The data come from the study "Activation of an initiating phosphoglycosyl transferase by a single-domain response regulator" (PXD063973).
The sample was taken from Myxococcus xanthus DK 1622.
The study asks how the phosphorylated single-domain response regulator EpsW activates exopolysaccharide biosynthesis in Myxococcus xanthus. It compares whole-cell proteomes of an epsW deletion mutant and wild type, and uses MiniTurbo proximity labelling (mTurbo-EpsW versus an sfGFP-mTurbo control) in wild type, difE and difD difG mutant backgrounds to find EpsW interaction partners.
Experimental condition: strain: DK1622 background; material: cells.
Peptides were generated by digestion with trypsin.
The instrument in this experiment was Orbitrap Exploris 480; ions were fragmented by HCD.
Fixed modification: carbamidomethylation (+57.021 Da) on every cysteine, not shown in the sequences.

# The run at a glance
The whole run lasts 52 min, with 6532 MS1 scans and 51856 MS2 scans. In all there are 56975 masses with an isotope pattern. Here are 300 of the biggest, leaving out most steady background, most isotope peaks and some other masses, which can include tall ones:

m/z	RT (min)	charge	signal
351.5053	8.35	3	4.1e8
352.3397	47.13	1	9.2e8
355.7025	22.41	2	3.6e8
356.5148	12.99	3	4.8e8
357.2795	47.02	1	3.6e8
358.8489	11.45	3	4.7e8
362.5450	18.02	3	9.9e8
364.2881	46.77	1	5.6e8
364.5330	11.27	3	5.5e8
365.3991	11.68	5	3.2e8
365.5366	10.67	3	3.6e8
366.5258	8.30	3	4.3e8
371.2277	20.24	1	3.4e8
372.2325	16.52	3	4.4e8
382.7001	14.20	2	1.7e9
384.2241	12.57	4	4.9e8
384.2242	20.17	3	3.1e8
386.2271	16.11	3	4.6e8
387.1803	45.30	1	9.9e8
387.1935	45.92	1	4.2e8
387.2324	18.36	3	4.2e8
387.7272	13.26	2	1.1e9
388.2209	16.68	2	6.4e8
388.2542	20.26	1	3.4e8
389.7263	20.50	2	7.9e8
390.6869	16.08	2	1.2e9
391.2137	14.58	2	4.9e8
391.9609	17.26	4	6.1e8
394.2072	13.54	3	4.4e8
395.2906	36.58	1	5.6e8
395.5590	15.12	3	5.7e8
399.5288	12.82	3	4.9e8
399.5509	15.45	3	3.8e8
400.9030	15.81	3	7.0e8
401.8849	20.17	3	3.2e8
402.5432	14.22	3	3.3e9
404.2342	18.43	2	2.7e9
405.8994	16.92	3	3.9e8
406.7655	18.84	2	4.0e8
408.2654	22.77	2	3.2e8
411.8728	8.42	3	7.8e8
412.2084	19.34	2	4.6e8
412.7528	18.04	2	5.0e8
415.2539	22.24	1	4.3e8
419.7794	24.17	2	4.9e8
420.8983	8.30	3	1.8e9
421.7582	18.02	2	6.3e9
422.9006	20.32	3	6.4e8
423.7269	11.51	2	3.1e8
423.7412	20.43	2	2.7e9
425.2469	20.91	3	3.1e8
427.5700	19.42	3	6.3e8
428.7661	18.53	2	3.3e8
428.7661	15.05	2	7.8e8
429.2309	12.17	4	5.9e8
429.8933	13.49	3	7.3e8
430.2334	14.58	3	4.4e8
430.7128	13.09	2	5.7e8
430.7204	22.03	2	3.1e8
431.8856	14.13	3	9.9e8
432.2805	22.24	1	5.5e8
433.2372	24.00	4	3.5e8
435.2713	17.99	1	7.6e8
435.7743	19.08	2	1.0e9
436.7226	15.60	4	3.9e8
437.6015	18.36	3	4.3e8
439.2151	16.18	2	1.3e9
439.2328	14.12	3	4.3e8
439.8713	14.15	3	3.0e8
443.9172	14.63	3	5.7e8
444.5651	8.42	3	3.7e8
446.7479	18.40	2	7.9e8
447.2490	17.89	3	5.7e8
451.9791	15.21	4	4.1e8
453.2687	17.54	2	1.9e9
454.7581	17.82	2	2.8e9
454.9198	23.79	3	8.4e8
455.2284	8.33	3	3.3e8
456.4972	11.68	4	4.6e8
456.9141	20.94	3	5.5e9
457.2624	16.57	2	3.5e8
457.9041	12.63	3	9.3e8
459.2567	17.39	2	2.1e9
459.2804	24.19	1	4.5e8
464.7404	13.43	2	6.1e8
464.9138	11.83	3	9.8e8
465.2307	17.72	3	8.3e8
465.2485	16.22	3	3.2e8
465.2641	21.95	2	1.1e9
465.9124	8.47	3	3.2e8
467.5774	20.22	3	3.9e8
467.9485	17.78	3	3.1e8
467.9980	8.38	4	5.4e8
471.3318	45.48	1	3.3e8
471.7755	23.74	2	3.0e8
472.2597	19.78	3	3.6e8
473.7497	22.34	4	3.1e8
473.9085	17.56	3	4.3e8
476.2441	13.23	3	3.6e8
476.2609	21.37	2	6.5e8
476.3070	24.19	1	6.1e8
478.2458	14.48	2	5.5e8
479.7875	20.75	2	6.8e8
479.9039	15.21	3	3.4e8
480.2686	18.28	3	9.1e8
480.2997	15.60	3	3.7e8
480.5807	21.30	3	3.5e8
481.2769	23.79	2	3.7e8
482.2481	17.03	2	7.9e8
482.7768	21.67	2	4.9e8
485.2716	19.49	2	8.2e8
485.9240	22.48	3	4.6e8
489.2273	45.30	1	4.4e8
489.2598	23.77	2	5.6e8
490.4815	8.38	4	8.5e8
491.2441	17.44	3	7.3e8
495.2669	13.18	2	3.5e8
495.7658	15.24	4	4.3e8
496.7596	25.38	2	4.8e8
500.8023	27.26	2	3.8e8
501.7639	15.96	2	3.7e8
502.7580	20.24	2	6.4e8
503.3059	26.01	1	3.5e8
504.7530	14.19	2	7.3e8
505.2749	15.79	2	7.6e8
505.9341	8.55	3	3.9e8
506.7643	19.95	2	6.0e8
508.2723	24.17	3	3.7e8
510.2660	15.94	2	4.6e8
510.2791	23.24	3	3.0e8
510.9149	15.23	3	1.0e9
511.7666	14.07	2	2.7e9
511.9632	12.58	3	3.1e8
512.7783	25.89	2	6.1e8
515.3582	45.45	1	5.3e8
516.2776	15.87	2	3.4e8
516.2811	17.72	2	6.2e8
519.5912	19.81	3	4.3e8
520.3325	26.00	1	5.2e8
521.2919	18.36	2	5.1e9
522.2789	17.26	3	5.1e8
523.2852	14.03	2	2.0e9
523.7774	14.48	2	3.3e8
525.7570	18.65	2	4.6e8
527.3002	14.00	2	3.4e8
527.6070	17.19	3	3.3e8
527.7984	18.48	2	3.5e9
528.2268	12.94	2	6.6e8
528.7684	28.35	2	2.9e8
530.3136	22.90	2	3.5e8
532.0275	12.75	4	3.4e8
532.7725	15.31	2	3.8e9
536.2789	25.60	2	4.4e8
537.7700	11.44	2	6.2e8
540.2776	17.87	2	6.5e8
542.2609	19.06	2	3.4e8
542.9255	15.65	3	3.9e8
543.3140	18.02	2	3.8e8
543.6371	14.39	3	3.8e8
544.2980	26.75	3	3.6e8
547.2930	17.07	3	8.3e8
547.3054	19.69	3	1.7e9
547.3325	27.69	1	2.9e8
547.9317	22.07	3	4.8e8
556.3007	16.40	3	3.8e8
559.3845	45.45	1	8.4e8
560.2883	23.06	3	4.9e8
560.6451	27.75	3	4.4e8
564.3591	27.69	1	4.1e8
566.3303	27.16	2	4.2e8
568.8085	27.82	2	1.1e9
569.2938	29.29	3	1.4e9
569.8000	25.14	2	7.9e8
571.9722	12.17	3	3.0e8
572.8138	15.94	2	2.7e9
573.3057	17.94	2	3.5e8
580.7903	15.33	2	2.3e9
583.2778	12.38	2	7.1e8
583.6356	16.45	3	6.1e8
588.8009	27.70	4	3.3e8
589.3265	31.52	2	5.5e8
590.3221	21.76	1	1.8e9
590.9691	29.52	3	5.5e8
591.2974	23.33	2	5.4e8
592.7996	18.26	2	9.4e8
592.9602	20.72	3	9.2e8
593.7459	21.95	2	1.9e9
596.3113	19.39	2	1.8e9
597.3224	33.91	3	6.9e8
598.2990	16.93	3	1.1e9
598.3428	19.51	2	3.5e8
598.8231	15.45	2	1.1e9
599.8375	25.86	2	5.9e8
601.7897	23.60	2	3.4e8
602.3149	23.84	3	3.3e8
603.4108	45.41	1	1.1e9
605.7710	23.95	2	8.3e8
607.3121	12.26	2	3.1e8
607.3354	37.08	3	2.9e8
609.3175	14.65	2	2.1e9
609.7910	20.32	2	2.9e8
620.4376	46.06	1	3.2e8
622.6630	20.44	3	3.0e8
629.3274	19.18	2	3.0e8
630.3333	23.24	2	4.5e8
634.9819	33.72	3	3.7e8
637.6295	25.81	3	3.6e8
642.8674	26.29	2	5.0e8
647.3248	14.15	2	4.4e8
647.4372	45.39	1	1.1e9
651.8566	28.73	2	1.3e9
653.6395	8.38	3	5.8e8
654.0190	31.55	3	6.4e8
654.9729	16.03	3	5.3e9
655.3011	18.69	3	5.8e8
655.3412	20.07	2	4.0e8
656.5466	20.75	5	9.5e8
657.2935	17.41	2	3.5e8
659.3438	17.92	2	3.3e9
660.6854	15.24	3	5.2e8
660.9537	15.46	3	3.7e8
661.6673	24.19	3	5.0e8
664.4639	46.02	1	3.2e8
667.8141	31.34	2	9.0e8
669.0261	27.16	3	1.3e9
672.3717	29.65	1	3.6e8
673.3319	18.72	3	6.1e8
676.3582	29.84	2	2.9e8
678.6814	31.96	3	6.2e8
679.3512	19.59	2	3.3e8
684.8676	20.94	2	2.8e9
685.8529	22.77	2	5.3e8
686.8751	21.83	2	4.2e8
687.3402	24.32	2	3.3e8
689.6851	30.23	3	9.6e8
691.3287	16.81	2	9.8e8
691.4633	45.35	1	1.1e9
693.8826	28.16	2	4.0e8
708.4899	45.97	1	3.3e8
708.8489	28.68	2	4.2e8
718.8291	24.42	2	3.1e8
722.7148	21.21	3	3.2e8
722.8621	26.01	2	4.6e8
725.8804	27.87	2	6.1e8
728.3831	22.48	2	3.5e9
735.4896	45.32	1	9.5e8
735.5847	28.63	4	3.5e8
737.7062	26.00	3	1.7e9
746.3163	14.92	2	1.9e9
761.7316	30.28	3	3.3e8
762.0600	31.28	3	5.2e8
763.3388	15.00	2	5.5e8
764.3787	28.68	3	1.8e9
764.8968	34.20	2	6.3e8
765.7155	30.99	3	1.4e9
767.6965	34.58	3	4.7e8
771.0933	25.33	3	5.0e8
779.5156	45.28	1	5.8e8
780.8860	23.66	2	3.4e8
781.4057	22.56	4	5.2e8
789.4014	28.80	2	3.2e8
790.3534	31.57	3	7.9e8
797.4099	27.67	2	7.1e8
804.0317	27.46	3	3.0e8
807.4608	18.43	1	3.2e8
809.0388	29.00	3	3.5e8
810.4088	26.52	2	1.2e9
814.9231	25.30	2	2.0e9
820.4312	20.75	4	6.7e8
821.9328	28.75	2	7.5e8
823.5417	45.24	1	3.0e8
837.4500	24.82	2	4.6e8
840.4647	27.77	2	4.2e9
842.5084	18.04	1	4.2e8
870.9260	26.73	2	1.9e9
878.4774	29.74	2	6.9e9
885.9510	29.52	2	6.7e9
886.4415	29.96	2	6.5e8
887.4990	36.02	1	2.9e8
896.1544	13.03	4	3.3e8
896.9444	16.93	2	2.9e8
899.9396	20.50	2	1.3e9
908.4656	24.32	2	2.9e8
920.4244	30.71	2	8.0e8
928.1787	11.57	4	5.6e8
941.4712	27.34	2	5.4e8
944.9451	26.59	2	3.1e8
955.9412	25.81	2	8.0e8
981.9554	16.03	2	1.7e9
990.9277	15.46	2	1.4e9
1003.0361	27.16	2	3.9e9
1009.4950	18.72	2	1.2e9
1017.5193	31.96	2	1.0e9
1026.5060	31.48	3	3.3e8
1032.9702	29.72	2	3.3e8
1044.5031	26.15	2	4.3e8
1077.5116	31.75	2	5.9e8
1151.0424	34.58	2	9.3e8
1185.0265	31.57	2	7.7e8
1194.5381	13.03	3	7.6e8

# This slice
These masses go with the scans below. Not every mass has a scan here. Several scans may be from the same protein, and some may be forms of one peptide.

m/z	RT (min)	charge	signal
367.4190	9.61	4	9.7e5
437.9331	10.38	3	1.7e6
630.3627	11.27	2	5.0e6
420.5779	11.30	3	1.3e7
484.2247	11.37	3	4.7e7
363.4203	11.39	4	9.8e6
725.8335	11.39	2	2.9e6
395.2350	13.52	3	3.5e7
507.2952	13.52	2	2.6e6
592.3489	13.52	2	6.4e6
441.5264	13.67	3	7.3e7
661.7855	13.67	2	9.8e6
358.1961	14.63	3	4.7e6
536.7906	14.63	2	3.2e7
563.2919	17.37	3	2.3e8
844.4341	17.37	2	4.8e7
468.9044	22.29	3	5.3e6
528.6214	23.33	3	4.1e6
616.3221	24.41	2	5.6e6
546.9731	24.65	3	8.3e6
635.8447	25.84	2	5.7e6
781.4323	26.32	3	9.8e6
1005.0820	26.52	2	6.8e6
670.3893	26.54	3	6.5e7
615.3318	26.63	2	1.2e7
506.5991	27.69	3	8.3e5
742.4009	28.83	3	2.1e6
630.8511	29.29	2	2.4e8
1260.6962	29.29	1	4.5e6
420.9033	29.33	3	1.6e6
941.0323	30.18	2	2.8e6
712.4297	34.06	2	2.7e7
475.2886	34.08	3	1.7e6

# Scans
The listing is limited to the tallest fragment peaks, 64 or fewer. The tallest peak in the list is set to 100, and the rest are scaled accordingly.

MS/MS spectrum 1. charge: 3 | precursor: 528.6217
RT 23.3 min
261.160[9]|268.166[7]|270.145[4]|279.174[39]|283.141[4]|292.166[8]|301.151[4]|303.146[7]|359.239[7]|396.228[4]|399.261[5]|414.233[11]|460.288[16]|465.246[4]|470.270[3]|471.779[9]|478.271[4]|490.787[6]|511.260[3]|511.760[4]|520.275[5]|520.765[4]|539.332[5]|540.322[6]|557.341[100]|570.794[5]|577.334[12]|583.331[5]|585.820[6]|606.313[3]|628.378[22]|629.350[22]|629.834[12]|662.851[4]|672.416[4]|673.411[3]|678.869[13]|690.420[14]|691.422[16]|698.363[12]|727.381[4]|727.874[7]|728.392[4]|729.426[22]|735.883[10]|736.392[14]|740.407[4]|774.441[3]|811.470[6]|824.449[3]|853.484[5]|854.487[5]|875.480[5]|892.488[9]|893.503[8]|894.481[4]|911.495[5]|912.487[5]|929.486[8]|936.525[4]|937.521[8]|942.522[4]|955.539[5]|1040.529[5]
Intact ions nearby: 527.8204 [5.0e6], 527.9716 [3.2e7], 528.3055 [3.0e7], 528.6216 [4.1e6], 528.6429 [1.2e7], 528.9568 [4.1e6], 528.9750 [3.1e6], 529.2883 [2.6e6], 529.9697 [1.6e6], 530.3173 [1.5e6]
Marked peaks: 629.350 (y5), 736.392 (y13++ isotope), 678.869 (y12++), 577.334 (b11++), 414.233 (b4), 735.883 (y13++), 929.486 (y8), 937.521 (b9-H2O), 303.146 (y2), 585.820 (y10++), 1040.529 (y9-NH3), 520.275 (y9-H2O++), 396.228 (b4-H2O), 740.407 (y6-NH3), 465.246 (y8++), 283.141 (int(NVS-H2O)), 727.381 (y13-NH3++), 520.765 (y9-NH3++), 478.271 (b9++), 301.151 (int(NVS))
Top hit: INVSLQGDKVVQFH - 0.99
From: Acetyltransferase component of pyruvate dehydrogenase complex (pdhC, Q1D8Y6)

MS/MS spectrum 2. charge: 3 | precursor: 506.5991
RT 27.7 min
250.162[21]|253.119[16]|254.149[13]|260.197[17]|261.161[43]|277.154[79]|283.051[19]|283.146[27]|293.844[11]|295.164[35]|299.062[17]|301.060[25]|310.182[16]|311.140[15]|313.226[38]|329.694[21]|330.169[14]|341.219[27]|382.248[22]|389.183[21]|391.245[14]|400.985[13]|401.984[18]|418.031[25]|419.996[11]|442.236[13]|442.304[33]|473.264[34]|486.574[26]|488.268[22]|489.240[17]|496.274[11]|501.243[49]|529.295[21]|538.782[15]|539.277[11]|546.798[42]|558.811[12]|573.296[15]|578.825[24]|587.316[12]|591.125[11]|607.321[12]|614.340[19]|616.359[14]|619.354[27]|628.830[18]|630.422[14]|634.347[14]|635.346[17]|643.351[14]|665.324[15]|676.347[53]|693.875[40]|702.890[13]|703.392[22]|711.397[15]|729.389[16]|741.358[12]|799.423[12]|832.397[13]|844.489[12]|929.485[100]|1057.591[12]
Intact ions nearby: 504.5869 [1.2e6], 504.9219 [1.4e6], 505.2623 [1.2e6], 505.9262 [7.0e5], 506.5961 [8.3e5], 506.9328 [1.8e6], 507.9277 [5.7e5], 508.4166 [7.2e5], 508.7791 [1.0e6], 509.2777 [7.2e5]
Marked peaks: 929.485 (y8), 277.154 (y2-H2O), 676.347 (y5), 693.875 (y12++), 295.164 (y2), 578.825 (y10++), 382.248 (int(VKPG)), 529.295 (y9++), 538.782 (b10++), 643.351 (y11++), 634.347 (y11-H2O++), 442.236 (y3), 254.149 (int(PGV)), 1057.591 (y9)
Top hit: MTEVKPGVPHFYL - 0.99
From: Acetyltransferase component of pyruvate dehydrogenase complex (pdhC, Q1D8Y6)

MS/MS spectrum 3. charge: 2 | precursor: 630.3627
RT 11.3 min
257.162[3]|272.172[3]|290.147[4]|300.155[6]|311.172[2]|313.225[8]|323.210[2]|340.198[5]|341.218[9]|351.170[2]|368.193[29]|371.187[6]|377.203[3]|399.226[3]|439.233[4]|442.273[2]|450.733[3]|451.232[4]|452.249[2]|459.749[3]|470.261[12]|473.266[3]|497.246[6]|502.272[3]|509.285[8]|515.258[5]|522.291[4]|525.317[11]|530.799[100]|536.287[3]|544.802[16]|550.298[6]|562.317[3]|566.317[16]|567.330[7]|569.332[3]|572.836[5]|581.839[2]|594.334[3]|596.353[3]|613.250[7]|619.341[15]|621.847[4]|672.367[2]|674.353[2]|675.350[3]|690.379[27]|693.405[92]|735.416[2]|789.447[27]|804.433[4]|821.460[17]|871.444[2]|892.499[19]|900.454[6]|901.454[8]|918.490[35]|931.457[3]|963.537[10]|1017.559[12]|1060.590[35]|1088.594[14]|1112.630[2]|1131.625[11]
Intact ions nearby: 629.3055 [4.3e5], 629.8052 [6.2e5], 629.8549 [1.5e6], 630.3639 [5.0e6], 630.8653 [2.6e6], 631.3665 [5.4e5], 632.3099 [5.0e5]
Marked peaks: 530.799 (y11++), 693.405 (y7), 1060.590 (y11), 368.193 (int(PAAQ)), 892.499 (y9), 821.460 (y8), 566.317 (y12++), 525.317 (y5), 1131.625 (y12), 963.537 (y10), 567.330 (b6), 550.298 (b6-NH3), 572.836 (b12++), 522.291 (y11-NH3++), 804.433 (y8-NH3), 621.847 (prec-NH3++), 536.287 (int(PAAQPA)), 272.172 (y2), 596.353 (y6), 311.172 (int(APAA)), 735.416 (b8)
Top hit: KAPAAQPAPGVRP - 0.99
From: Acetyltransferase component of pyruvate dehydrogenase complex (pdhC, Q1D8Y6)

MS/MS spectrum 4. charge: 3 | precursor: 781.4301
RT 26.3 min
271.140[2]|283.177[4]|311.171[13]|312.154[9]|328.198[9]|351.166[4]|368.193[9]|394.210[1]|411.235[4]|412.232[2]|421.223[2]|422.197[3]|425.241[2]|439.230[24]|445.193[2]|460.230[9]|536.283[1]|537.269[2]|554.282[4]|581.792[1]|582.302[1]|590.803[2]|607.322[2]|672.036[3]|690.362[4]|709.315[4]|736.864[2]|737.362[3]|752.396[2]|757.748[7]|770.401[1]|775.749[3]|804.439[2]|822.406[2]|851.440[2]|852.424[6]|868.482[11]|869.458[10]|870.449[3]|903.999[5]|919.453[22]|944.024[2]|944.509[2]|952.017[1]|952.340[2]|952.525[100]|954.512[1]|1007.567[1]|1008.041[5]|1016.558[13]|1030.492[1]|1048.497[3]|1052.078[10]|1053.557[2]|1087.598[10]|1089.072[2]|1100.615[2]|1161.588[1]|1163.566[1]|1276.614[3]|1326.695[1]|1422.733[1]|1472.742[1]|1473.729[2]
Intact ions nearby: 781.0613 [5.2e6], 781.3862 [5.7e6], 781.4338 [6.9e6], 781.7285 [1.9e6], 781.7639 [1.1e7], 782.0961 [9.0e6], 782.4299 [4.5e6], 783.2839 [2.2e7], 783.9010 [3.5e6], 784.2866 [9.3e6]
Marked peaks: 952.525 (y18++), 439.230 (b5), 1016.558 (b11), 311.171 (b4), 868.482 (y16++), 1087.598 (y21++), 1052.078 (y20++), 368.193 (int(PAAQ)), 757.748 (y22+++), 1008.041 (y19-NH3++), 903.999 (y17++), 283.177 (a4), 690.362 (y6), 411.235 (a5), 775.749 (prec-NH3+++), 1100.615 (y10), 607.322 (b7), 271.140 (int(AAQ)), 421.223 (b5-H2O), 536.283 (b6), 1326.695 (y12), 394.210 (int(QPAP))
Top hit: APAAQPAPGVRPEPTVLPLSSMR - 0.90
From: Acetyltransferase component of pyruvate dehydrogenase complex (pdhC, Q1D8Y6)

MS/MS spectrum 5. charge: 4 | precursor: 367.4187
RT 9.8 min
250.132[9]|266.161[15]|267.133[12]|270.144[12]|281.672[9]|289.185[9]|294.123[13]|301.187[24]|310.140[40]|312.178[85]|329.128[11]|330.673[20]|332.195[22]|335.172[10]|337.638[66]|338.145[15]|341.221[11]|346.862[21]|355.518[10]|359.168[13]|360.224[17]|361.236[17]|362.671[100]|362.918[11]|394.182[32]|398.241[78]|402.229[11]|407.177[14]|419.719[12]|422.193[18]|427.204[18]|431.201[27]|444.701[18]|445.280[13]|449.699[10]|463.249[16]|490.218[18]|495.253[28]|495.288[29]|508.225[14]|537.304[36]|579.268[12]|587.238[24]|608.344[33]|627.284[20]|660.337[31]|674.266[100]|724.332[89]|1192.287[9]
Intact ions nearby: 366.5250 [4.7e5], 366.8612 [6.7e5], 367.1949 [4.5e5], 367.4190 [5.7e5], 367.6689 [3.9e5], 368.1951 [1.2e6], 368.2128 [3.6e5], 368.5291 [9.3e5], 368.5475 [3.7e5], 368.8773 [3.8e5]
Marked peaks: 674.266 (y5), 312.178 (y2), 337.638 (y5++), 394.182 (y6++), 587.238 (y4), 444.701 (y7++), 490.218 (b4-H2O), 427.204 (y3), 407.177 (b3), 508.225 (b4), 294.123 (y4++), 579.268 (b5), 329.128 (y5-NH3++), 362.918 (prec-H2O++++)
Top hit: KM(ox)MTATLSCDHR - 0.60; alternatively KMM(ox)TATLSCDHR - 0.40
The peaks do not settle the modification site.
From: Acetyltransferase component of pyruvate dehydrogenase complex (pdhC, Q1D8Y6)
Probably mixed in: KVPPDAPPPGK, charge 3, m/z 368.21; its peaks: 301.187 (y3), 398.241 (y4), 537.304 (b5), 608.344 (b6)

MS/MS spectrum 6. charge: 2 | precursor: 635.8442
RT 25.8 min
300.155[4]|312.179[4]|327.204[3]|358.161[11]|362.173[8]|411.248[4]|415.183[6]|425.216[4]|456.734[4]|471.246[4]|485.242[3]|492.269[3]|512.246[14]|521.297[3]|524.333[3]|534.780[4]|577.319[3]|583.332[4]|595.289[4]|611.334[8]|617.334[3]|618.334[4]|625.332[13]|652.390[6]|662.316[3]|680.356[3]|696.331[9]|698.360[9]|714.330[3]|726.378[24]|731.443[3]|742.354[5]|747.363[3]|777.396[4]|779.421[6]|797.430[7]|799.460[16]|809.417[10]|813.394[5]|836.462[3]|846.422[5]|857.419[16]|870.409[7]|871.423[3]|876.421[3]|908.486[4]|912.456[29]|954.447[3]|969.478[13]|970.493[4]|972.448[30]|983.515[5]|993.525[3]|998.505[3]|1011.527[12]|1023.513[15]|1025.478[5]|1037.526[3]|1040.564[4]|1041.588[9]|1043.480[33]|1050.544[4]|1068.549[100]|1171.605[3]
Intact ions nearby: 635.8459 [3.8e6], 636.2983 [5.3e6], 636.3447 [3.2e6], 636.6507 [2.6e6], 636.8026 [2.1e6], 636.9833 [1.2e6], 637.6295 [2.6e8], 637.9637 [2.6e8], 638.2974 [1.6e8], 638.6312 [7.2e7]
Marked peaks: 1068.549 (b10), 912.456 (b8), 1011.527 (b9), 698.360 (b6), 611.334 (b5), 797.430 (b7), 779.421 (b7-H2O), 1050.544 (b10-H2O), 456.734 (b8++), 534.780 (b10++), 583.332 (a5), 327.204 (b3), 680.356 (b6-H2O), 993.525 (b9-H2O), 1171.605 (y11)
Top hit: VVQFHSVDVGIA - 0.98
From: Acetyltransferase component of pyruvate dehydrogenase complex (pdhC, Q1D8Y6)

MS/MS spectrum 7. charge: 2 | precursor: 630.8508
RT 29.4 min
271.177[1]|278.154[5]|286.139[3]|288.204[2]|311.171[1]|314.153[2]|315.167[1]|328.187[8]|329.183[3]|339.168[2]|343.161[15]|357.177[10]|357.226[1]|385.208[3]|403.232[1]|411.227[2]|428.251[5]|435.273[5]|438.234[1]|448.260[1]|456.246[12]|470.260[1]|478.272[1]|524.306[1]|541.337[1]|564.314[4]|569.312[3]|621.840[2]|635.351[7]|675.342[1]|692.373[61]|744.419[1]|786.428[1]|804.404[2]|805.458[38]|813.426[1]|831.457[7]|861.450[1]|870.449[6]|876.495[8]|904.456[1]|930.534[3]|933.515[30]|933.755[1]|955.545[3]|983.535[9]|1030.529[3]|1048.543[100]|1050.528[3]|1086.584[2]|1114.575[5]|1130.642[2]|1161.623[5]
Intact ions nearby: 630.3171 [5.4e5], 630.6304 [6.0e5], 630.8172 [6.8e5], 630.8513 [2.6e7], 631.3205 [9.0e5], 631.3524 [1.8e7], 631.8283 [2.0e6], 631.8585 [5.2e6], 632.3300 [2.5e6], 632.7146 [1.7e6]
Marked peaks: 1048.543 (y10), 692.373 (y6), 805.458 (y7), 933.515 (y9), 456.246 (b5), 357.177 (int(IDGA)), 876.495 (y8), 328.187 (b3), 635.351 (y5), 428.251 (a5), 1161.623 (y11), 435.273 (y3), 564.314 (y4), 1030.529 (y10-H2O), 286.139 (int(IDG)), 385.208 (b4), 1086.584 (b11), 621.840 (prec-H2O++), 288.204 (y2), 438.234 (b5-H2O), 271.177 (y2-NH3), 675.342 (y6-NH3), 403.232 (y7++)
Top hit: VIDGAIGAEFLR - 0.99
From: Acetyltransferase component of pyruvate dehydrogenase complex (pdhC, Q1D8Y6)

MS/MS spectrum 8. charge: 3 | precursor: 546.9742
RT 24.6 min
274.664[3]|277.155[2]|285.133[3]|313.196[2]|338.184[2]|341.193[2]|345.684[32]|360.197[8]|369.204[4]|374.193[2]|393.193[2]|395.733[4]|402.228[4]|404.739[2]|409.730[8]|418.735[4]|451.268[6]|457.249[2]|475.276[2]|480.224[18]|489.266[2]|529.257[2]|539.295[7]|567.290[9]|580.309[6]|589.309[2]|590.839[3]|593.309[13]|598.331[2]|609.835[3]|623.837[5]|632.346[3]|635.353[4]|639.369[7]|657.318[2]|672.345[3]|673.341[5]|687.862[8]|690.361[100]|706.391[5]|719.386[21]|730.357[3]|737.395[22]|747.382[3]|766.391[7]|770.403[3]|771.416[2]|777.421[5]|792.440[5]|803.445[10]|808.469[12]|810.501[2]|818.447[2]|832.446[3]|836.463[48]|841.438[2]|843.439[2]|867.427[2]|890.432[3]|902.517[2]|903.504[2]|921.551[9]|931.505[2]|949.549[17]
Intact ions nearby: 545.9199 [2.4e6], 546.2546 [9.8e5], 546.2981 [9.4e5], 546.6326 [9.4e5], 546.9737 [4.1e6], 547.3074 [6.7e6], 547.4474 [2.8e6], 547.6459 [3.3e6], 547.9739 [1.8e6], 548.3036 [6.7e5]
Marked peaks: 690.361 (y6), 836.463 (b8), 345.684 (y6++), 737.395 (b7), 719.386 (b7-H2O), 480.224 (y4), 949.549 (b9), 593.309 (y5), 808.469 (a8), 803.445 (y7), 921.551 (a9), 360.197 (b7-H2O++), 409.730 (b8-H2O++), 539.295 (b5), 673.341 (y6-NH3), 418.735 (b8++), 369.204 (b7++), 402.228 (y7++), 672.345 (y6-H2O), 902.517 (y8), 475.276 (b9++), 313.196 (b3), 393.193 (y3), 818.447 (b8-H2O)
Top hit: GVRPEPTVLPLSSMR - 0.90
From: Acetyltransferase component of pyruvate dehydrogenase complex (pdhC, Q1D8Y6)

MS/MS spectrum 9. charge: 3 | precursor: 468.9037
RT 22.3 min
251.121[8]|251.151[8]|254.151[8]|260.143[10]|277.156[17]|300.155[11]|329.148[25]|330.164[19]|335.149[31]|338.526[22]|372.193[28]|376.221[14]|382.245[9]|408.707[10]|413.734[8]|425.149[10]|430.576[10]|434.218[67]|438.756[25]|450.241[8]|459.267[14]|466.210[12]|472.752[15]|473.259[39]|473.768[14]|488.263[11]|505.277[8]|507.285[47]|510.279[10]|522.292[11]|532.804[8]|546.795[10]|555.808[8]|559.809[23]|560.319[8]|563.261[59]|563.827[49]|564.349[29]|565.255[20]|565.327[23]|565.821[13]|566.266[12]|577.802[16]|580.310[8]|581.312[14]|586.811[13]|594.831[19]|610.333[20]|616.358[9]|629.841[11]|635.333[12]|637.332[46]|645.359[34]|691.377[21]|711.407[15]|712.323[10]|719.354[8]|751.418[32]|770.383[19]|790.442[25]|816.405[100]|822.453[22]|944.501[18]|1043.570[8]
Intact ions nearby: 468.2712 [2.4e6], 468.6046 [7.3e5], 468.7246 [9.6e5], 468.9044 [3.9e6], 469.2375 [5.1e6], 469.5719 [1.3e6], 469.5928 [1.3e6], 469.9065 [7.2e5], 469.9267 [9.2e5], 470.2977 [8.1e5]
Against scan 2, this peptide measures about 113.09 Da lighter. Shifted by that mass, divided by the ion's charge: that scan's y3 to 329.148 (y2 here), y5 to 563.261 (y4 here), y8 to 816.405 (y7 here), y9 to 944.501 (y8 here), y9++ to 472.752 (y8++ here).
Marked peaks: 816.405 (y7), 563.261 (y4), 637.332 (y11++), 372.193 (b7++), 329.148 (y2), 330.164 (int(TEV)), 944.501 (y8), 577.802 (y10-H2O++), 472.752 (y8++), 586.811 (y10++), 635.333 (int(PGVPHF)), 466.210 (y3), 488.263 (int(PGVPH)), 522.292 (y9++), 408.707 (y7++), 382.245 (int(VKPG)), 719.354 (y6), 1043.570 (y9), 254.151 (int(PGV))
Top hit: MTEVKPGVPHFY - 0.99
From: Acetyltransferase component of pyruvate dehydrogenase complex (pdhC, Q1D8Y6)

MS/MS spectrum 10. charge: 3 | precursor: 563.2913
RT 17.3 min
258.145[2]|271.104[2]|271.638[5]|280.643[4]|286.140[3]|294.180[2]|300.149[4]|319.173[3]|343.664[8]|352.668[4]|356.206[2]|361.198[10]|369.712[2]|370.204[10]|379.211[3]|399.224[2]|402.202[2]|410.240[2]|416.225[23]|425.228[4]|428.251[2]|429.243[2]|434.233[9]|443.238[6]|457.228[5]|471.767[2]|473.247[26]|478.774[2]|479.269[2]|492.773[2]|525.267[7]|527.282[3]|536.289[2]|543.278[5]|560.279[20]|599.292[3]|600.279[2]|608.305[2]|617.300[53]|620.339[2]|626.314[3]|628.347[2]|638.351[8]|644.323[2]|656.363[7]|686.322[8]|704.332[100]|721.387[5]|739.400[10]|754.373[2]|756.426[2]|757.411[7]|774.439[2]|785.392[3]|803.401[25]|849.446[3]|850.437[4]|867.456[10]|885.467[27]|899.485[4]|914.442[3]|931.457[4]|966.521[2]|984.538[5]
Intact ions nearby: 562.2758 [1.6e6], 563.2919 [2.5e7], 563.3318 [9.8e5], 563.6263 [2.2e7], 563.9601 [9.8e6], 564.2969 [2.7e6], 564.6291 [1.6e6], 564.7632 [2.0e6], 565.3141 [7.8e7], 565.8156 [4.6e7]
Marked peaks: 704.332 (y8), 617.300 (y7), 885.467 (b8), 473.247 (y5), 803.401 (y9), 416.225 (y4), 560.279 (y6), 739.400 (b7-H2O), 867.456 (b8-H2O), 370.204 (b7-H2O++), 434.233 (b8-H2O++), 343.664 (y8-H2O++), 686.322 (y8-H2O), 638.351 (b6-H2O), 525.267 (b5-H2O), 656.363 (b6), 757.411 (b7), 443.238 (b8++), 543.278 (b5), 984.538 (b9), 457.228 (y10-H2O++), 271.638 (y6-H2O++), 931.457 (y10), 300.149 (y7-H2O++), 352.668 (y8++), 280.643 (y6++), 599.292 (y7-H2O), 319.173 (y3), 286.140 (int(GLD)), 379.211 (b7++), 785.392 (y9-H2O), 527.282 (b10-H2O++), 410.240 (b4-H2O), 399.224 (int(GLDL)), 402.202 (y9++), 600.279 (y7-NH3), 428.251 (b4), 536.289 (b10++), 966.521 (b9-H2O), 492.773 (b9++), 258.145 (b2)
Top hit: EKGLDLTQVSGSGPSGR - 0.99
From: Acetyltransferase component of pyruvate dehydrogenase complex (pdhC, Q1D8Y6)

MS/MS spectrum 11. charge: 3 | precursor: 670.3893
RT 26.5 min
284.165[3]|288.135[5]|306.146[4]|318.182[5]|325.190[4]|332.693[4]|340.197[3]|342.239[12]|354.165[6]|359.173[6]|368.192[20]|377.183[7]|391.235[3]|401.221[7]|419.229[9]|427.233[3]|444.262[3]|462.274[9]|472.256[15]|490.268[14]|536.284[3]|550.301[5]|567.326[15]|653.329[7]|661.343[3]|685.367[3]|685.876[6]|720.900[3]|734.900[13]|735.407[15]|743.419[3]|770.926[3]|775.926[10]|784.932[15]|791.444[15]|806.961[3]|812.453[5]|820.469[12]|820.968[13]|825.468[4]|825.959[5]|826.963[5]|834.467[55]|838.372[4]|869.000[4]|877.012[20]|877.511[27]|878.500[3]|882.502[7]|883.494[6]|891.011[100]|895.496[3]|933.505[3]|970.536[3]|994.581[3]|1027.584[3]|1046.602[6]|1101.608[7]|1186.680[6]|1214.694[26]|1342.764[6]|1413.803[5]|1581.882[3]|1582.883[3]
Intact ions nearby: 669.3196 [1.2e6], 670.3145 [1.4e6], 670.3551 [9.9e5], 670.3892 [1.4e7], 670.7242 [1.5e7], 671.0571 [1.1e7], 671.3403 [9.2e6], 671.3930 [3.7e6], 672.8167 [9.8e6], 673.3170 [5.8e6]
Marked peaks: 891.011 (b18++), 834.467 (b17++), 368.192 (int(PAAQ)), 784.932 (b16++), 567.326 (b6), 342.239 (y3), 775.926 (b16-H2O++), 882.502 (b18-NH3++), 685.876 (b14++), 550.301 (b6-NH3), 825.959 (b17-NH3++), 332.693 (b7++), 825.468 (b17-H2O++), 325.190 (int(APGV)), 536.284 (int(PAAQPA)), 284.165 (b6++)
Top hit: KAPAAQPAPGVRPEPTVLPL - 0.90
From: Acetyltransferase component of pyruvate dehydrogenase complex (pdhC, Q1D8Y6)

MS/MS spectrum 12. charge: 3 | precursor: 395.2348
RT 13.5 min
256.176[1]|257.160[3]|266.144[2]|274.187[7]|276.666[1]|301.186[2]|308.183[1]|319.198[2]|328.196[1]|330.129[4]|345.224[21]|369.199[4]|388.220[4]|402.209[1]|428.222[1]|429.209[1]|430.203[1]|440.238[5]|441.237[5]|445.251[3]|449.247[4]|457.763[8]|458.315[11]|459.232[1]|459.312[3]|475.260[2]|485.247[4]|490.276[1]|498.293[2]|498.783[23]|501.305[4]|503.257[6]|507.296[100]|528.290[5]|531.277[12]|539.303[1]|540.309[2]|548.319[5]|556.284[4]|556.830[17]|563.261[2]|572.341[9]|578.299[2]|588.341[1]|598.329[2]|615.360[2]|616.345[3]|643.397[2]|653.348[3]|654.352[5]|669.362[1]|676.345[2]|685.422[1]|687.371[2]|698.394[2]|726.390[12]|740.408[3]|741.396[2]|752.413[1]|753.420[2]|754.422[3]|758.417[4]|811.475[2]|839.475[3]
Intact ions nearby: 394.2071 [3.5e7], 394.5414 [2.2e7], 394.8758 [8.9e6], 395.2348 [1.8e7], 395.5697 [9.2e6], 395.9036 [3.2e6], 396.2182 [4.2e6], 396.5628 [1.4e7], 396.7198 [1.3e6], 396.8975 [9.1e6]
Marked peaks: 507.296 (y9++), 498.783 (y9-NH3++), 345.224 (y3), 556.830 (y10++), 726.390 (b7), 457.763 (y8++), 274.187 (y2), 548.319 (y10-NH3++), 758.417 (y7), 449.247 (y8-NH3++), 740.408 (y7-H2O), 839.475 (b8), 257.160 (y2-NH3), 598.329 (b6), 698.394 (a7), 498.293 (y9-H2O++), 741.396 (y7-NH3), 811.475 (a8), 256.176 (y2-H2O), 328.196 (y3-NH3)
Top hit: AVVRDGQLAVR - 0.99
From: Acetyltransferase component of pyruvate dehydrogenase complex (pdhC, Q1D8Y6)
Probably mixed in: VDDVVNVAGHR, charge 3, m/z 394.21; its peaks: 330.129 (b3), 369.199 (y3), 440.238 (y4), 539.303 (y5), 653.348 (y6), 752.413 (y7)

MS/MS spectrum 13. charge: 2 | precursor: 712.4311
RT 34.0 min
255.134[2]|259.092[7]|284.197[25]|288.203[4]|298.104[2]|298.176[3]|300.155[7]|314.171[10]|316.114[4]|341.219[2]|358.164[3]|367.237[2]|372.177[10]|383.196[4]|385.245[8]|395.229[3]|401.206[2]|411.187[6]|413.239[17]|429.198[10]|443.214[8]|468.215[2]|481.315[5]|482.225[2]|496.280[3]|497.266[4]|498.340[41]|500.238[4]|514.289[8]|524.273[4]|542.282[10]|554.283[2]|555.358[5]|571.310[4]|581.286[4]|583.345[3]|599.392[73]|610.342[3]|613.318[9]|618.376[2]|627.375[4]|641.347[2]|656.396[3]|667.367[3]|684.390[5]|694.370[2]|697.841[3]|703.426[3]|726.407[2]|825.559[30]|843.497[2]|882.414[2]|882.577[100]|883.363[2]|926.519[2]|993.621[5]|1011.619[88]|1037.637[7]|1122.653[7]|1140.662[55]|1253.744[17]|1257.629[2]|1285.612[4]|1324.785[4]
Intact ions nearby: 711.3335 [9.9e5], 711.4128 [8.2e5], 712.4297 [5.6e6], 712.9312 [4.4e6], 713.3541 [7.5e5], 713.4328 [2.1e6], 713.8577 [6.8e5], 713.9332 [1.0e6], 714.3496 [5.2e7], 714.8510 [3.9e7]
Marked peaks: 882.577 (y8), 1011.619 (y9), 599.392 (y5), 1140.662 (y10), 498.340 (y4), 825.559 (y7), 284.197 (b3), 1253.744 (y11), 413.239 (b4), 429.198 (int(LEEG)), 372.177 (int(LEE)), 314.171 (int(ALE)), 542.282 (b5), 514.289 (a5), 385.245 (a4), 443.214 (int(ALEE)), 300.155 (int(EGL)), 259.092 (int(EE)), 1122.653 (y10-H2O), 481.315 (y4-NH3), 316.114 (int(EEG)), 627.375 (y11++), 1324.785 (y12), 288.203 (y2), 524.273 (b5-H2O), 395.229 (b4-H2O), 703.426 (prec-H2O++), 618.376 (y11-H2O++), 298.104 (int(EEG-H2O)), 926.519 (b9)
Top hit: VALEEGLITPILR - 0.99
From: Acetyltransferase component of pyruvate dehydrogenase complex (pdhC, Q1D8Y6)

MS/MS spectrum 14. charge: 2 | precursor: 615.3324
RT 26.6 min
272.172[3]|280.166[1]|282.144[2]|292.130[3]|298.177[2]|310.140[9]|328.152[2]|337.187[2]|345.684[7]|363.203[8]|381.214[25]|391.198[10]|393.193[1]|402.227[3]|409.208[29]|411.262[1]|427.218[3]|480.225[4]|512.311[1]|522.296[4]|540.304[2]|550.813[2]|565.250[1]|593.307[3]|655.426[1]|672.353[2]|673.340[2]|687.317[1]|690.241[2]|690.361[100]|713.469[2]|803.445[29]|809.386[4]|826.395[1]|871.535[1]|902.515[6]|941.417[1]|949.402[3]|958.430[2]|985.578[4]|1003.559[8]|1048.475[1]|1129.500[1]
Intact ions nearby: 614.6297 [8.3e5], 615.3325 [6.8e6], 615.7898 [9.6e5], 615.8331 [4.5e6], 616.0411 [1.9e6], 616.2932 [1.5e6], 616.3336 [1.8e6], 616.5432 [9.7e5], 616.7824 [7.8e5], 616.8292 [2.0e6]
Against scan 8, this peptide measures about 409.25 Da lighter. Shared peaks include that scan's y3, y4, y5, y6, y6++, y7, y7++ and y8. Moved by the same mass: scan 8's b7 to 328.152 (b3 here), b8 to 427.218 (b4 here), b9 to 540.304 (b5 here).
Marked peaks: 690.361 (y6), 409.208 (b4-H2O), 803.445 (y7), 310.140 (b3-H2O), 1003.559 (y9), 345.684 (y6++), 902.515 (y8), 480.225 (y4), 522.296 (b5-H2O), 593.307 (y5), 402.227 (y7++), 427.218 (b4), 298.177 (int(PTV)), 673.340 (y6-NH3), 540.304 (b5), 550.813 (y10++), 672.353 (y6-H2O), 328.152 (b3), 411.262 (int(PTVL)), 393.193 (y3), 280.166 (int(PTV-H2O)), 512.311 (a5)
Top hit: EPTVLPLSSMR - 0.99
From: Acetyltransferase component of pyruvate dehydrogenase complex (pdhC, Q1D8Y6)

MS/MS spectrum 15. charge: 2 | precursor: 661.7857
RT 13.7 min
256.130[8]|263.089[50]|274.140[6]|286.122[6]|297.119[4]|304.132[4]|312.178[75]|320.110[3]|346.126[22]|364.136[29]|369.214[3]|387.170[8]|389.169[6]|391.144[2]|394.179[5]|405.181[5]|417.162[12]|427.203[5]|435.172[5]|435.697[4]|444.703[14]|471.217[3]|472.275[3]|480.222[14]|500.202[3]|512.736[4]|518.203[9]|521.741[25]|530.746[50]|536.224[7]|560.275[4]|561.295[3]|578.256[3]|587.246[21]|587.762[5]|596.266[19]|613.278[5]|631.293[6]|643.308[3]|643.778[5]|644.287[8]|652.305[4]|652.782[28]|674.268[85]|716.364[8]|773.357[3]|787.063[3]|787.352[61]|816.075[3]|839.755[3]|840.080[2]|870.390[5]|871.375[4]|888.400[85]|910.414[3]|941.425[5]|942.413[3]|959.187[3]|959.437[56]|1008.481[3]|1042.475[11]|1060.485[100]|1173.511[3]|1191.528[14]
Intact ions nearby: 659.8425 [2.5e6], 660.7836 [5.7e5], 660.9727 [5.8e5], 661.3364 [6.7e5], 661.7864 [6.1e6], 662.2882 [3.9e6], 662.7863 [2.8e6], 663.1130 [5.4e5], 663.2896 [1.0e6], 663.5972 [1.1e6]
Marked peaks: 1060.485 (y9), 888.400 (y7), 674.268 (y5), 312.178 (y2), 787.352 (y6), 959.437 (y8), 530.746 (y9++), 263.089 (b2), 364.136 (b3), 652.782 (prec-H2O++), 521.741 (y9-H2O++), 346.126 (b3-H2O), 596.266 (y10++), 444.703 (y7++), 1191.528 (y10), 480.222 (y8++), 417.162 (b4-H2O), 1042.475 (y9-H2O), 256.130 (int(TAT-H2O)), 536.224 (b5), 274.140 (int(TAT)), 286.122 (int(MTA-H2O)), 631.293 (b6-H2O), 405.181 (int(MTAT)), 941.425 (y8-H2O), 870.390 (y7-H2O), 435.172 (b4), 394.179 (y6++), 427.203 (y3), 304.132 (int(MTA)), 435.697 (y7-H2O++), 871.375 (y7-NH3), 471.217 (y8-H2O++), 1173.511 (y10-H2O), 942.413 (y8-NH3)
Top hit: MMTATLSCDHR - 0.99
From: Acetyltransferase component of pyruvate dehydrogenase complex (pdhC, Q1D8Y6)

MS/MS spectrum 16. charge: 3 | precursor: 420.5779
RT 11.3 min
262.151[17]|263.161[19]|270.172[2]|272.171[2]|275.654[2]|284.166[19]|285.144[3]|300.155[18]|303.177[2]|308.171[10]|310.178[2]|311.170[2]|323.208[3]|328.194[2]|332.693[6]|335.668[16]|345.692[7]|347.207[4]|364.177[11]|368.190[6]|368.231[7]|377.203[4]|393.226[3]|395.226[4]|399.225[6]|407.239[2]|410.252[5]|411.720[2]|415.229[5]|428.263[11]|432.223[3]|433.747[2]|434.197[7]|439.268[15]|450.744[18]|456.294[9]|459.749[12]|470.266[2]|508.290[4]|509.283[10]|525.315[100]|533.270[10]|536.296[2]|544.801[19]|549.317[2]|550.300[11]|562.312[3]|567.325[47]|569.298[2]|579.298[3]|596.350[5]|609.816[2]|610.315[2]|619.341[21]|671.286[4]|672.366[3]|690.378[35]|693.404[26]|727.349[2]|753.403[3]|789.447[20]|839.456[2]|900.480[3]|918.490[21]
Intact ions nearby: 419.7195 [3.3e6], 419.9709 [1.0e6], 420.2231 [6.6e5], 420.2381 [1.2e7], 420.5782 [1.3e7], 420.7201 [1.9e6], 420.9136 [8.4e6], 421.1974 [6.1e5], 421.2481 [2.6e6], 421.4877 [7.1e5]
Same neutral mass as scan 3, in a different charge state and at about the same time. Shared peaks include that scan's b6, y2, y5, y6 and y7.
Marked peaks: 525.315 (y5), 567.325 (b6), 693.404 (y7), 284.166 (b6++), 263.161 (y5++), 439.268 (b5), 428.263 (y4), 550.300 (b6-NH3), 368.231 (b4), 332.693 (b7++), 410.252 (y4-H2O), 596.350 (y6), 508.290 (y5-NH3), 347.207 (y7++), 549.317 (b6-H2O), 272.171 (y2), 311.170 (int(APAA)), 275.654 (b6-NH3++)
Top hit: KAPAAQPAPGVRP - 0.99
From: Acetyltransferase component of pyruvate dehydrogenase complex (pdhC, Q1D8Y6)

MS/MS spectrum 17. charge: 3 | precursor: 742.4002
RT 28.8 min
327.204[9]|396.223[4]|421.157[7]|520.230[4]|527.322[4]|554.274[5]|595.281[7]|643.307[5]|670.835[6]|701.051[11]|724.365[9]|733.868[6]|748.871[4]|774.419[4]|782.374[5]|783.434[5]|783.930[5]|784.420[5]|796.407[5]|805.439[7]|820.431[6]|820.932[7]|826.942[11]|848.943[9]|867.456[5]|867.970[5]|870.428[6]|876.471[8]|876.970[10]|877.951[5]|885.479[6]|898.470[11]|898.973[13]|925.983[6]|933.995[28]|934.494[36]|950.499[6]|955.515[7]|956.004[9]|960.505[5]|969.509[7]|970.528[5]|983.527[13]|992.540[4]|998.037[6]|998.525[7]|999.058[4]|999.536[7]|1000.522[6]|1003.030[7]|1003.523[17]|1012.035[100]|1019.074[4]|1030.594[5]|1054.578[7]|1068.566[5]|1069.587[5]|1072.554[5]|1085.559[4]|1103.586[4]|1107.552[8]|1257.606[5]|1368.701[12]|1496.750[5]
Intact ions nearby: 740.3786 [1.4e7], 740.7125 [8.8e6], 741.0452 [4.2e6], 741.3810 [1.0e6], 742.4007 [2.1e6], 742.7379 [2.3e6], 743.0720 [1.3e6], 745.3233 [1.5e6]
Marked peaks: 1012.035 (b19++), 934.494 (b17++ isotope), 933.995 (b17++), 1003.523 (b19-NH3++), 983.527 (b18++), 826.942 (b15++), 876.970 (b16++ isotope), 327.204 (b3), 876.471 (b16++), 999.536 (y19++), 955.515 (b9), 1003.030 (b19-H2O++), 1054.578 (b10), 783.930 (b14++ isotope), 1068.566 (b20++), 867.970 (b16-NH3++), 867.456 (b16-H2O++), 1072.554 (y10), 1496.750 (y14-NH3), 783.434 (b14++), 396.223 (b4-H2O), 774.419 (b14-H2O++), 527.322 (b5)
Top hit: INVSLQGDKVVQFHSVDVGIA - 0.99
From: Acetyltransferase component of pyruvate dehydrogenase complex (pdhC, Q1D8Y6)

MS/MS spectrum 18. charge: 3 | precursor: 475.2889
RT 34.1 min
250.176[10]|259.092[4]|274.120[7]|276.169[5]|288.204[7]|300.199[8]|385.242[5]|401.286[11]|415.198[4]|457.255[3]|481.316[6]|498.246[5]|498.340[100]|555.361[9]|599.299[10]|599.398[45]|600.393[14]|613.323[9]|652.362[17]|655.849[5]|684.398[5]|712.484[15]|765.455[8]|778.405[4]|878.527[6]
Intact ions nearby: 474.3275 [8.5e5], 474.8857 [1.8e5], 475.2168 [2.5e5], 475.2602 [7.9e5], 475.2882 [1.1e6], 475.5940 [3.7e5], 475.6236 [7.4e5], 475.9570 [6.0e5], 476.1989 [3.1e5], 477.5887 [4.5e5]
Same neutral mass as scan 13, in a different charge state and at about the same time. Recurring here: scan 13's y2, y4 and y5.
Marked peaks: 498.340 (y4), 599.398 (y5), 712.484 (y6), 401.286 (y3), 599.299 (b6), 300.199 (y5++), 288.204 (y2), 481.316 (y4-NH3), 385.242 (int(GLIT)), 259.092 (int(EE))
Top hit: VALEEGLITPILR - 0.99
From: Acetyltransferase component of pyruvate dehydrogenase complex (pdhC, Q1D8Y6)

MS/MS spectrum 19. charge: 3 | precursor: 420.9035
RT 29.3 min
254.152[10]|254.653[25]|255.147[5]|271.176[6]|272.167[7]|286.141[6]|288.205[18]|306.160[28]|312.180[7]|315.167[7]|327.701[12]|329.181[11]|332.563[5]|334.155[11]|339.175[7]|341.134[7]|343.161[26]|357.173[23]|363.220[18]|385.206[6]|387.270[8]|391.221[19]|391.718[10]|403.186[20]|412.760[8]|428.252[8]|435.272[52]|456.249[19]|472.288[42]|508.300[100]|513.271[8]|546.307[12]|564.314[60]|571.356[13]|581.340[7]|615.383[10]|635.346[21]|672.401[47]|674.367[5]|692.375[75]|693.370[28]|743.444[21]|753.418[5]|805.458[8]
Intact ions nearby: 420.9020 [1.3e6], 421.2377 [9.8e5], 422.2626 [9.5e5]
Same neutral mass as scan 7, in a different charge state and at about the same time. Recurring here: scan 7's b4, b5, y2, y3, y4, y5, y6 and y7.
Marked peaks: 692.375 (y6), 564.314 (y4), 435.272 (y3), 635.346 (y5), 456.249 (b5), 288.205 (y2), 546.307 (y4-H2O), 805.458 (y7), 428.252 (a5), 271.176 (y2-NH3), 385.206 (b4), 286.141 (int(IDG)), 674.367 (y6-H2O)
Top hit: VIDGAIGAEFLR - 0.99
From: Acetyltransferase component of pyruvate dehydrogenase complex (pdhC, Q1D8Y6)

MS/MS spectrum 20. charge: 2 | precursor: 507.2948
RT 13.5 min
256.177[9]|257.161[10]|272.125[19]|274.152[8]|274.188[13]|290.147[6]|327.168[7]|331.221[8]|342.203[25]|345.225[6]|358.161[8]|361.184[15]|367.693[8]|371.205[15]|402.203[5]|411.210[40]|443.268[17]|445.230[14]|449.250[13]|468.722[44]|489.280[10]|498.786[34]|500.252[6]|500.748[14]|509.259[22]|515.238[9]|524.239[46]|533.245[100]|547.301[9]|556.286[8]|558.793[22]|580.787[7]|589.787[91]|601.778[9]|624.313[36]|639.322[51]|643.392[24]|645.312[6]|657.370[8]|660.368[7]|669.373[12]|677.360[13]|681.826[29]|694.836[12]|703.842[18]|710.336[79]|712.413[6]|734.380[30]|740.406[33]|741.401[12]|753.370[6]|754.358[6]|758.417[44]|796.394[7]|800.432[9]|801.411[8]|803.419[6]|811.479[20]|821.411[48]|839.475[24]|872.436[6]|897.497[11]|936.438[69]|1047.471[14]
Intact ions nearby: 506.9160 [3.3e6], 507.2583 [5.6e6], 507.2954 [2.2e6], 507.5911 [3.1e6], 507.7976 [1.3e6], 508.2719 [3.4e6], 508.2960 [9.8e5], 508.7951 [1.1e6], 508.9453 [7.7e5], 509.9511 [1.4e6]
Against scan 12, this peptide measures about 170.11 Da lighter. The two peak together, so the shorter may have broken off the longer in the ion source. Shared peaks include scan 12's y2, y3 and y7. Moved by the same mass: scan 12's b7 to 556.286 (b5 here), b8 to 669.373 (b6 here).
Marked peaks: 758.417 (y7), 498.786 (prec-NH3++), 740.406 (b7), 839.475 (b8), 643.392 (y6), 811.479 (a8), 371.205 (b3), 274.188 (y2), 449.250 (y8-NH3++), 669.373 (b6), 897.497 (y8-NH3), 257.161 (y2-NH3), 256.177 (b2), 556.286 (b5), 712.413 (a7), 345.225 (y3)
Top hit: VRDGQLAVR - 0.99
From: Acetyltransferase component of pyruvate dehydrogenase complex (pdhC, Q1D8Y6)

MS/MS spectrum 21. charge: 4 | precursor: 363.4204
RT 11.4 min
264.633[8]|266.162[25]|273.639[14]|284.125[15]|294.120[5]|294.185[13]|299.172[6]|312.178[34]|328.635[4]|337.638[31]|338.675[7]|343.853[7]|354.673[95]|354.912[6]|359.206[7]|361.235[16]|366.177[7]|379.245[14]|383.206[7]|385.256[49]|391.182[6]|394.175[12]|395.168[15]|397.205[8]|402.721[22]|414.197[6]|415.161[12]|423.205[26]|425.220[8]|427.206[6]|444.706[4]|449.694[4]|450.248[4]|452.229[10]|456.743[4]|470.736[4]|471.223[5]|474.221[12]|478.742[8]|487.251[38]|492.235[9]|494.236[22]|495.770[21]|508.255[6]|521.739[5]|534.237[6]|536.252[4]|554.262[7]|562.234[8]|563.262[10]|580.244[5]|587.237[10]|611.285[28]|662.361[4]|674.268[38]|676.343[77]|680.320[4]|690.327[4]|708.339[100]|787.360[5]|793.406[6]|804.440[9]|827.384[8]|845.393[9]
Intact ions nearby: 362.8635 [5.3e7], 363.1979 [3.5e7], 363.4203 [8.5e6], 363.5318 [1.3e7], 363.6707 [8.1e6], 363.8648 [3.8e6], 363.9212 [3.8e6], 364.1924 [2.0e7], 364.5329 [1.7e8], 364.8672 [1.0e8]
Compared with scan 15, this peptide measures about 128.10 Da heavier. Shared peaks include that scan's y2, y3, y5, y6, y6++ and y7++. Shifted by that mass: that scan's b2 to 391.182 (b3 here), b3 to 492.235 (b4 here), b4 to 563.262 (b5 here).
Marked peaks: 674.268 (y5), 312.178 (y2), 337.638 (y5++), 474.221 (b4-H2O), 394.175 (y6++), 587.237 (y4), 563.262 (b5), 492.235 (b4), 391.182 (b3), 427.206 (y3), 471.223 (y8-H2O++), 787.360 (y6), 294.120 (y4++), 521.739 (y9-H2O++), 444.706 (y7++), 328.635 (y5-H2O++)
Top hit: KMMTATLSCDHR - 0.99
From: Acetyltransferase component of pyruvate dehydrogenase complex (pdhC, Q1D8Y6)
Probably mixed in: IKHPGEMFK, charge 3, m/z 362.86; its peaks: 379.245 (b3), 425.220 (y3), 554.262 (y4), 611.285 (y5), 662.361 (b6), 708.339 (y6), 793.406 (b7), 845.393 (y7)

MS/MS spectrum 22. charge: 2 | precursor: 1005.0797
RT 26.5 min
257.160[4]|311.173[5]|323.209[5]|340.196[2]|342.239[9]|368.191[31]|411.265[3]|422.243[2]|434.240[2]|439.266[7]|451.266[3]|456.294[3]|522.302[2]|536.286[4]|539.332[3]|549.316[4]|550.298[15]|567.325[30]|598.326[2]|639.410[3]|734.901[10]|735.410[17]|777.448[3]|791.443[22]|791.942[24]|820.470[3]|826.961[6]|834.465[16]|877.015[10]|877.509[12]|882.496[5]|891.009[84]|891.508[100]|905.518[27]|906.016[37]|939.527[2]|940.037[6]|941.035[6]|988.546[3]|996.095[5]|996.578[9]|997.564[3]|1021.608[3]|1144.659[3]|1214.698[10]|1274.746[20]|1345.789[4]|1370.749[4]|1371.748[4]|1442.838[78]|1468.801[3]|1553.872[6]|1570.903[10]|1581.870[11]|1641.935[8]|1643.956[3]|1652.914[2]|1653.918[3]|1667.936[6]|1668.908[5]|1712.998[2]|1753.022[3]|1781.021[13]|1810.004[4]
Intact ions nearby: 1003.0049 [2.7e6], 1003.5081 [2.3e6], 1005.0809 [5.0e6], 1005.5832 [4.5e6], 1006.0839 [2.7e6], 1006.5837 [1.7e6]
The same neutral mass as scan 11, at another charge and at about the same time. The peaks in common include scan 11's b6, b17++, b18++ and y3.
Marked peaks: 891.508 (b18++ isotope), 891.009 (b18++), 1442.838 (y14), 906.016 (y18++ isotope), 368.191 (int(PAAQ)), 567.325 (b6), 905.518 (y18++), 1274.746 (y12), 735.410 (b8), 834.465 (b17++), 550.298 (b6-NH3), 1781.021 (b18), 1570.903 (y15), 996.578 (prec-NH3++), 342.239 (y3), 1641.935 (y16), 439.266 (b5), 1667.936 (b17), 941.035 (y19++), 1553.872 (y15-NH3), 882.496 (b18-NH3++), 311.173 (int(APAA)), 1371.748 (b14 isotope), 1810.004 (y18), 1370.749 (b14), 549.316 (b6-H2O), 536.286 (int(PAAQPA)), 1345.789 (y13), 1021.608 (y9), 539.332 (a6), 988.546 (b11), 777.448 (y15-NH3++), 1144.659 (b12), 1753.022 (a18), 639.410 (y6), 939.527 (b19++), 422.243 (b5-NH3)
Top hit: KAPAAQPAPGVRPEPTVLPL - 0.99
From: Acetyltransferase component of pyruvate dehydrogenase complex (pdhC, Q1D8Y6)

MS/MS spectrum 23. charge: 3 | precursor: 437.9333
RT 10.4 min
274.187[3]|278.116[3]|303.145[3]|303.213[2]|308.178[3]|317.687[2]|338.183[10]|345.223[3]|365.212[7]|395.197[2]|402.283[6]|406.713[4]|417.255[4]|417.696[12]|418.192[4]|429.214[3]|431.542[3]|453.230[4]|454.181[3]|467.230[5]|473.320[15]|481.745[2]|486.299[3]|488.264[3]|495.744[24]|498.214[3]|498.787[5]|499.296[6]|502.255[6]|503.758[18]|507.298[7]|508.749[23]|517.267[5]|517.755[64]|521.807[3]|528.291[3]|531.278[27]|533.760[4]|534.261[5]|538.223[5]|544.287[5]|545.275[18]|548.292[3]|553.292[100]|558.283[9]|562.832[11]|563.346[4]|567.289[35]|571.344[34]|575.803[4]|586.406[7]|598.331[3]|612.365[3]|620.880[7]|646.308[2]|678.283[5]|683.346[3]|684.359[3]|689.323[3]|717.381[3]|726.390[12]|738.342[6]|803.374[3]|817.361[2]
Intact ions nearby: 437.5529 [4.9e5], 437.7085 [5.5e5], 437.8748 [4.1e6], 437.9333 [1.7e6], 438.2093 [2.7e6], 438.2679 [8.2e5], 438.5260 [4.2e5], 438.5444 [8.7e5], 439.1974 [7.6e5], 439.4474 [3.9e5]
Against scan 12, the neutral mass is about 128.10 Da heavier. The peaks in common include scan 12's b6 and b7. Shifted by that mass, divided by the ion's charge: that scan's y2 to 402.283 (y3 here), y3 to 473.320 (y4 here), y8++ to 521.807 (y9++ here), y9++ to 571.344 (y10++ here), y10++ to 620.880 (y11++ here).
Marked peaks: 571.344 (y10++), 473.320 (y4), 726.390 (b7), 562.832 (y10-NH3++), 586.406 (y5), 620.880 (y11++), 402.283 (y3), 612.365 (y11-NH3++), 598.331 (b6), 521.807 (y9++), 303.213 (y2)
Top hit: AVVRDGQLAVRK - 0.99
From: Acetyltransferase component of pyruvate dehydrogenase complex (pdhC, Q1D8Y6)

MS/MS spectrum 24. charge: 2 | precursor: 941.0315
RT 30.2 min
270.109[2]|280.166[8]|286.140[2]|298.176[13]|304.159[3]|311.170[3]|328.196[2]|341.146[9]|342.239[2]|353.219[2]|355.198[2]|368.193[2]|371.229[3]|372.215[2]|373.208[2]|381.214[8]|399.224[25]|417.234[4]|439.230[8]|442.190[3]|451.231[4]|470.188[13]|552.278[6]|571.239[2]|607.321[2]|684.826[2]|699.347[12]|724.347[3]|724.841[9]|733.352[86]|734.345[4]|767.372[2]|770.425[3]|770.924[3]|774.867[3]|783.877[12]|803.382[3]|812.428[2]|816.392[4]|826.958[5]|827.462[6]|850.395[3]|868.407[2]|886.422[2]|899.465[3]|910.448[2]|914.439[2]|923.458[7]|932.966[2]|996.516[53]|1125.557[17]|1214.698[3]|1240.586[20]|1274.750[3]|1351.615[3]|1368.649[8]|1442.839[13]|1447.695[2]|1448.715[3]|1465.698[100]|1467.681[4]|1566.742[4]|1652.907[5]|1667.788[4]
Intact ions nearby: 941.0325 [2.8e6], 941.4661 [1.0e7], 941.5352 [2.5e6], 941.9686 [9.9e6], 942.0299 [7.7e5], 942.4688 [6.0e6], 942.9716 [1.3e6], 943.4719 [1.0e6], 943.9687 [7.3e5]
Marked peaks: 1442.839 (y14), 439.230 (b5), 827.462 (b17++ isotope), 1652.907 (b17), 826.958 (b17++), 311.170 (b4), 1274.750 (y12), 770.924 (b16++ isotope), 770.425 (b16++), 607.321 (b7), 342.239 (y3)
Top hit: APAAQPAPGVRPEPTVLPL - 0.25
From: Acetyltransferase component of pyruvate dehydrogenase complex (pdhC, Q1D8Y6), if the peptide is right

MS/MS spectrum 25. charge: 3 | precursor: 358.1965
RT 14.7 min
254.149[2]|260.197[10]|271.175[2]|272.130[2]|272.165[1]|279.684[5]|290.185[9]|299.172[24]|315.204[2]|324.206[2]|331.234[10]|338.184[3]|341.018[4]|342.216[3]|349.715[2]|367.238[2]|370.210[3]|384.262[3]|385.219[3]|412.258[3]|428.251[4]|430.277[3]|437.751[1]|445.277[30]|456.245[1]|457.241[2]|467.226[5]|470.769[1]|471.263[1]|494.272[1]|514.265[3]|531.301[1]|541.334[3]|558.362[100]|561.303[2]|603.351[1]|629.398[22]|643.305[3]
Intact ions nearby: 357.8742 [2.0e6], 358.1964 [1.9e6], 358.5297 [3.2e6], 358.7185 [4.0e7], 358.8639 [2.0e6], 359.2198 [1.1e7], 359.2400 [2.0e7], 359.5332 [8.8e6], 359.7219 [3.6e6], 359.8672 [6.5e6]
Marked peaks: 514.265 (b4), 385.219 (b3), 430.277 (y4), 643.305 (b5), 342.216 (y3-NH3)
Top hit: RDIEEALAR - 0.90
From: Acetyltransferase component of pyruvate dehydrogenase complex (pdhC, Q1D8Y6)

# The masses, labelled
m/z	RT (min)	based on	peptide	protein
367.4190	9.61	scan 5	KM(ox)MTATLSCDHR (site uncertain)	pdhC
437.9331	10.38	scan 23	AVVRDGQLAVRK	pdhC
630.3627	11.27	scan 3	KAPAAQPAPGVRP	pdhC
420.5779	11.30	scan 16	KAPAAQPAPGVRP	pdhC
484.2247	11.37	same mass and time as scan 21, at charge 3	KMMTATLSCDHR	pdhC
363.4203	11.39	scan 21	KMMTATLSCDHR	pdhC
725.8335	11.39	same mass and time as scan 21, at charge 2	KMMTATLSCDHR	pdhC
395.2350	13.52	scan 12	AVVRDGQLAVR	pdhC
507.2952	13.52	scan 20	VRDGQLAVR	pdhC
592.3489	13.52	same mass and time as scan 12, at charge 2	AVVRDGQLAVR	pdhC
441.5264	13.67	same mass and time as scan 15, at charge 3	MMTATLSCDHR	pdhC
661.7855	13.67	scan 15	MMTATLSCDHR	pdhC
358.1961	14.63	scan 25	RDIEEALAR	pdhC
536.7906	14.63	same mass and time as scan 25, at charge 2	RDIEEALAR	pdhC
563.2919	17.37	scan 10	EKGLDLTQVSGSGPSGR	pdhC
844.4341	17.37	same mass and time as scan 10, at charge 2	EKGLDLTQVSGSGPSGR	pdhC
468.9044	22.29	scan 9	MTEVKPGVPHFY	pdhC
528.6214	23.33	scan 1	INVSLQGDKVVQFH	pdhC
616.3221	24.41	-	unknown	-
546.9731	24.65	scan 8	GVRPEPTVLPLSSMR	pdhC
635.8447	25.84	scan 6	VVQFHSVDVGIA	pdhC
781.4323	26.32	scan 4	APAAQPAPGVRPEPTVLPLSSMR	pdhC
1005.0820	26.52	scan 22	KAPAAQPAPGVRPEPTVLPL	pdhC
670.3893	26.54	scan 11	KAPAAQPAPGVRPEPTVLPL	pdhC
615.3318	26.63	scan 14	EPTVLPLSSMR	pdhC
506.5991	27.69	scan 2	MTEVKPGVPHFYL	pdhC
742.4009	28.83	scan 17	INVSLQGDKVVQFHSVDVGIA	pdhC
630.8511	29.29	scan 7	VIDGAIGAEFLR	pdhC
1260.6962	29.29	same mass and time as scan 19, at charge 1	VIDGAIGAEFLR	pdhC
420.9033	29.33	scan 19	VIDGAIGAEFLR	pdhC
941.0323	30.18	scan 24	APAAQPAPGVRPEPTVLPL (only a guess)	pdhC, if the peptide is right
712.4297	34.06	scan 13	VALEEGLITPILR	pdhC
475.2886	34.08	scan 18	VALEEGLITPILR	pdhC

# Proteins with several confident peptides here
- Scans 1, 2, 3, 4, 5, 6, 7, 8, 9, 10, 11, 12, 13, 14, 15, 16, 17, 18, 19, 20, 21, 22, 23 and 25: 19 peptides of Acetyltransferase component of pyruvate dehydrogenase complex (pdhC, Q1D8Y6). These scans cover residues 253-269, 273-281, 291-314, 321-333, 376-409 and 479-513 of its 527 residues. Scan 24 may belong here too.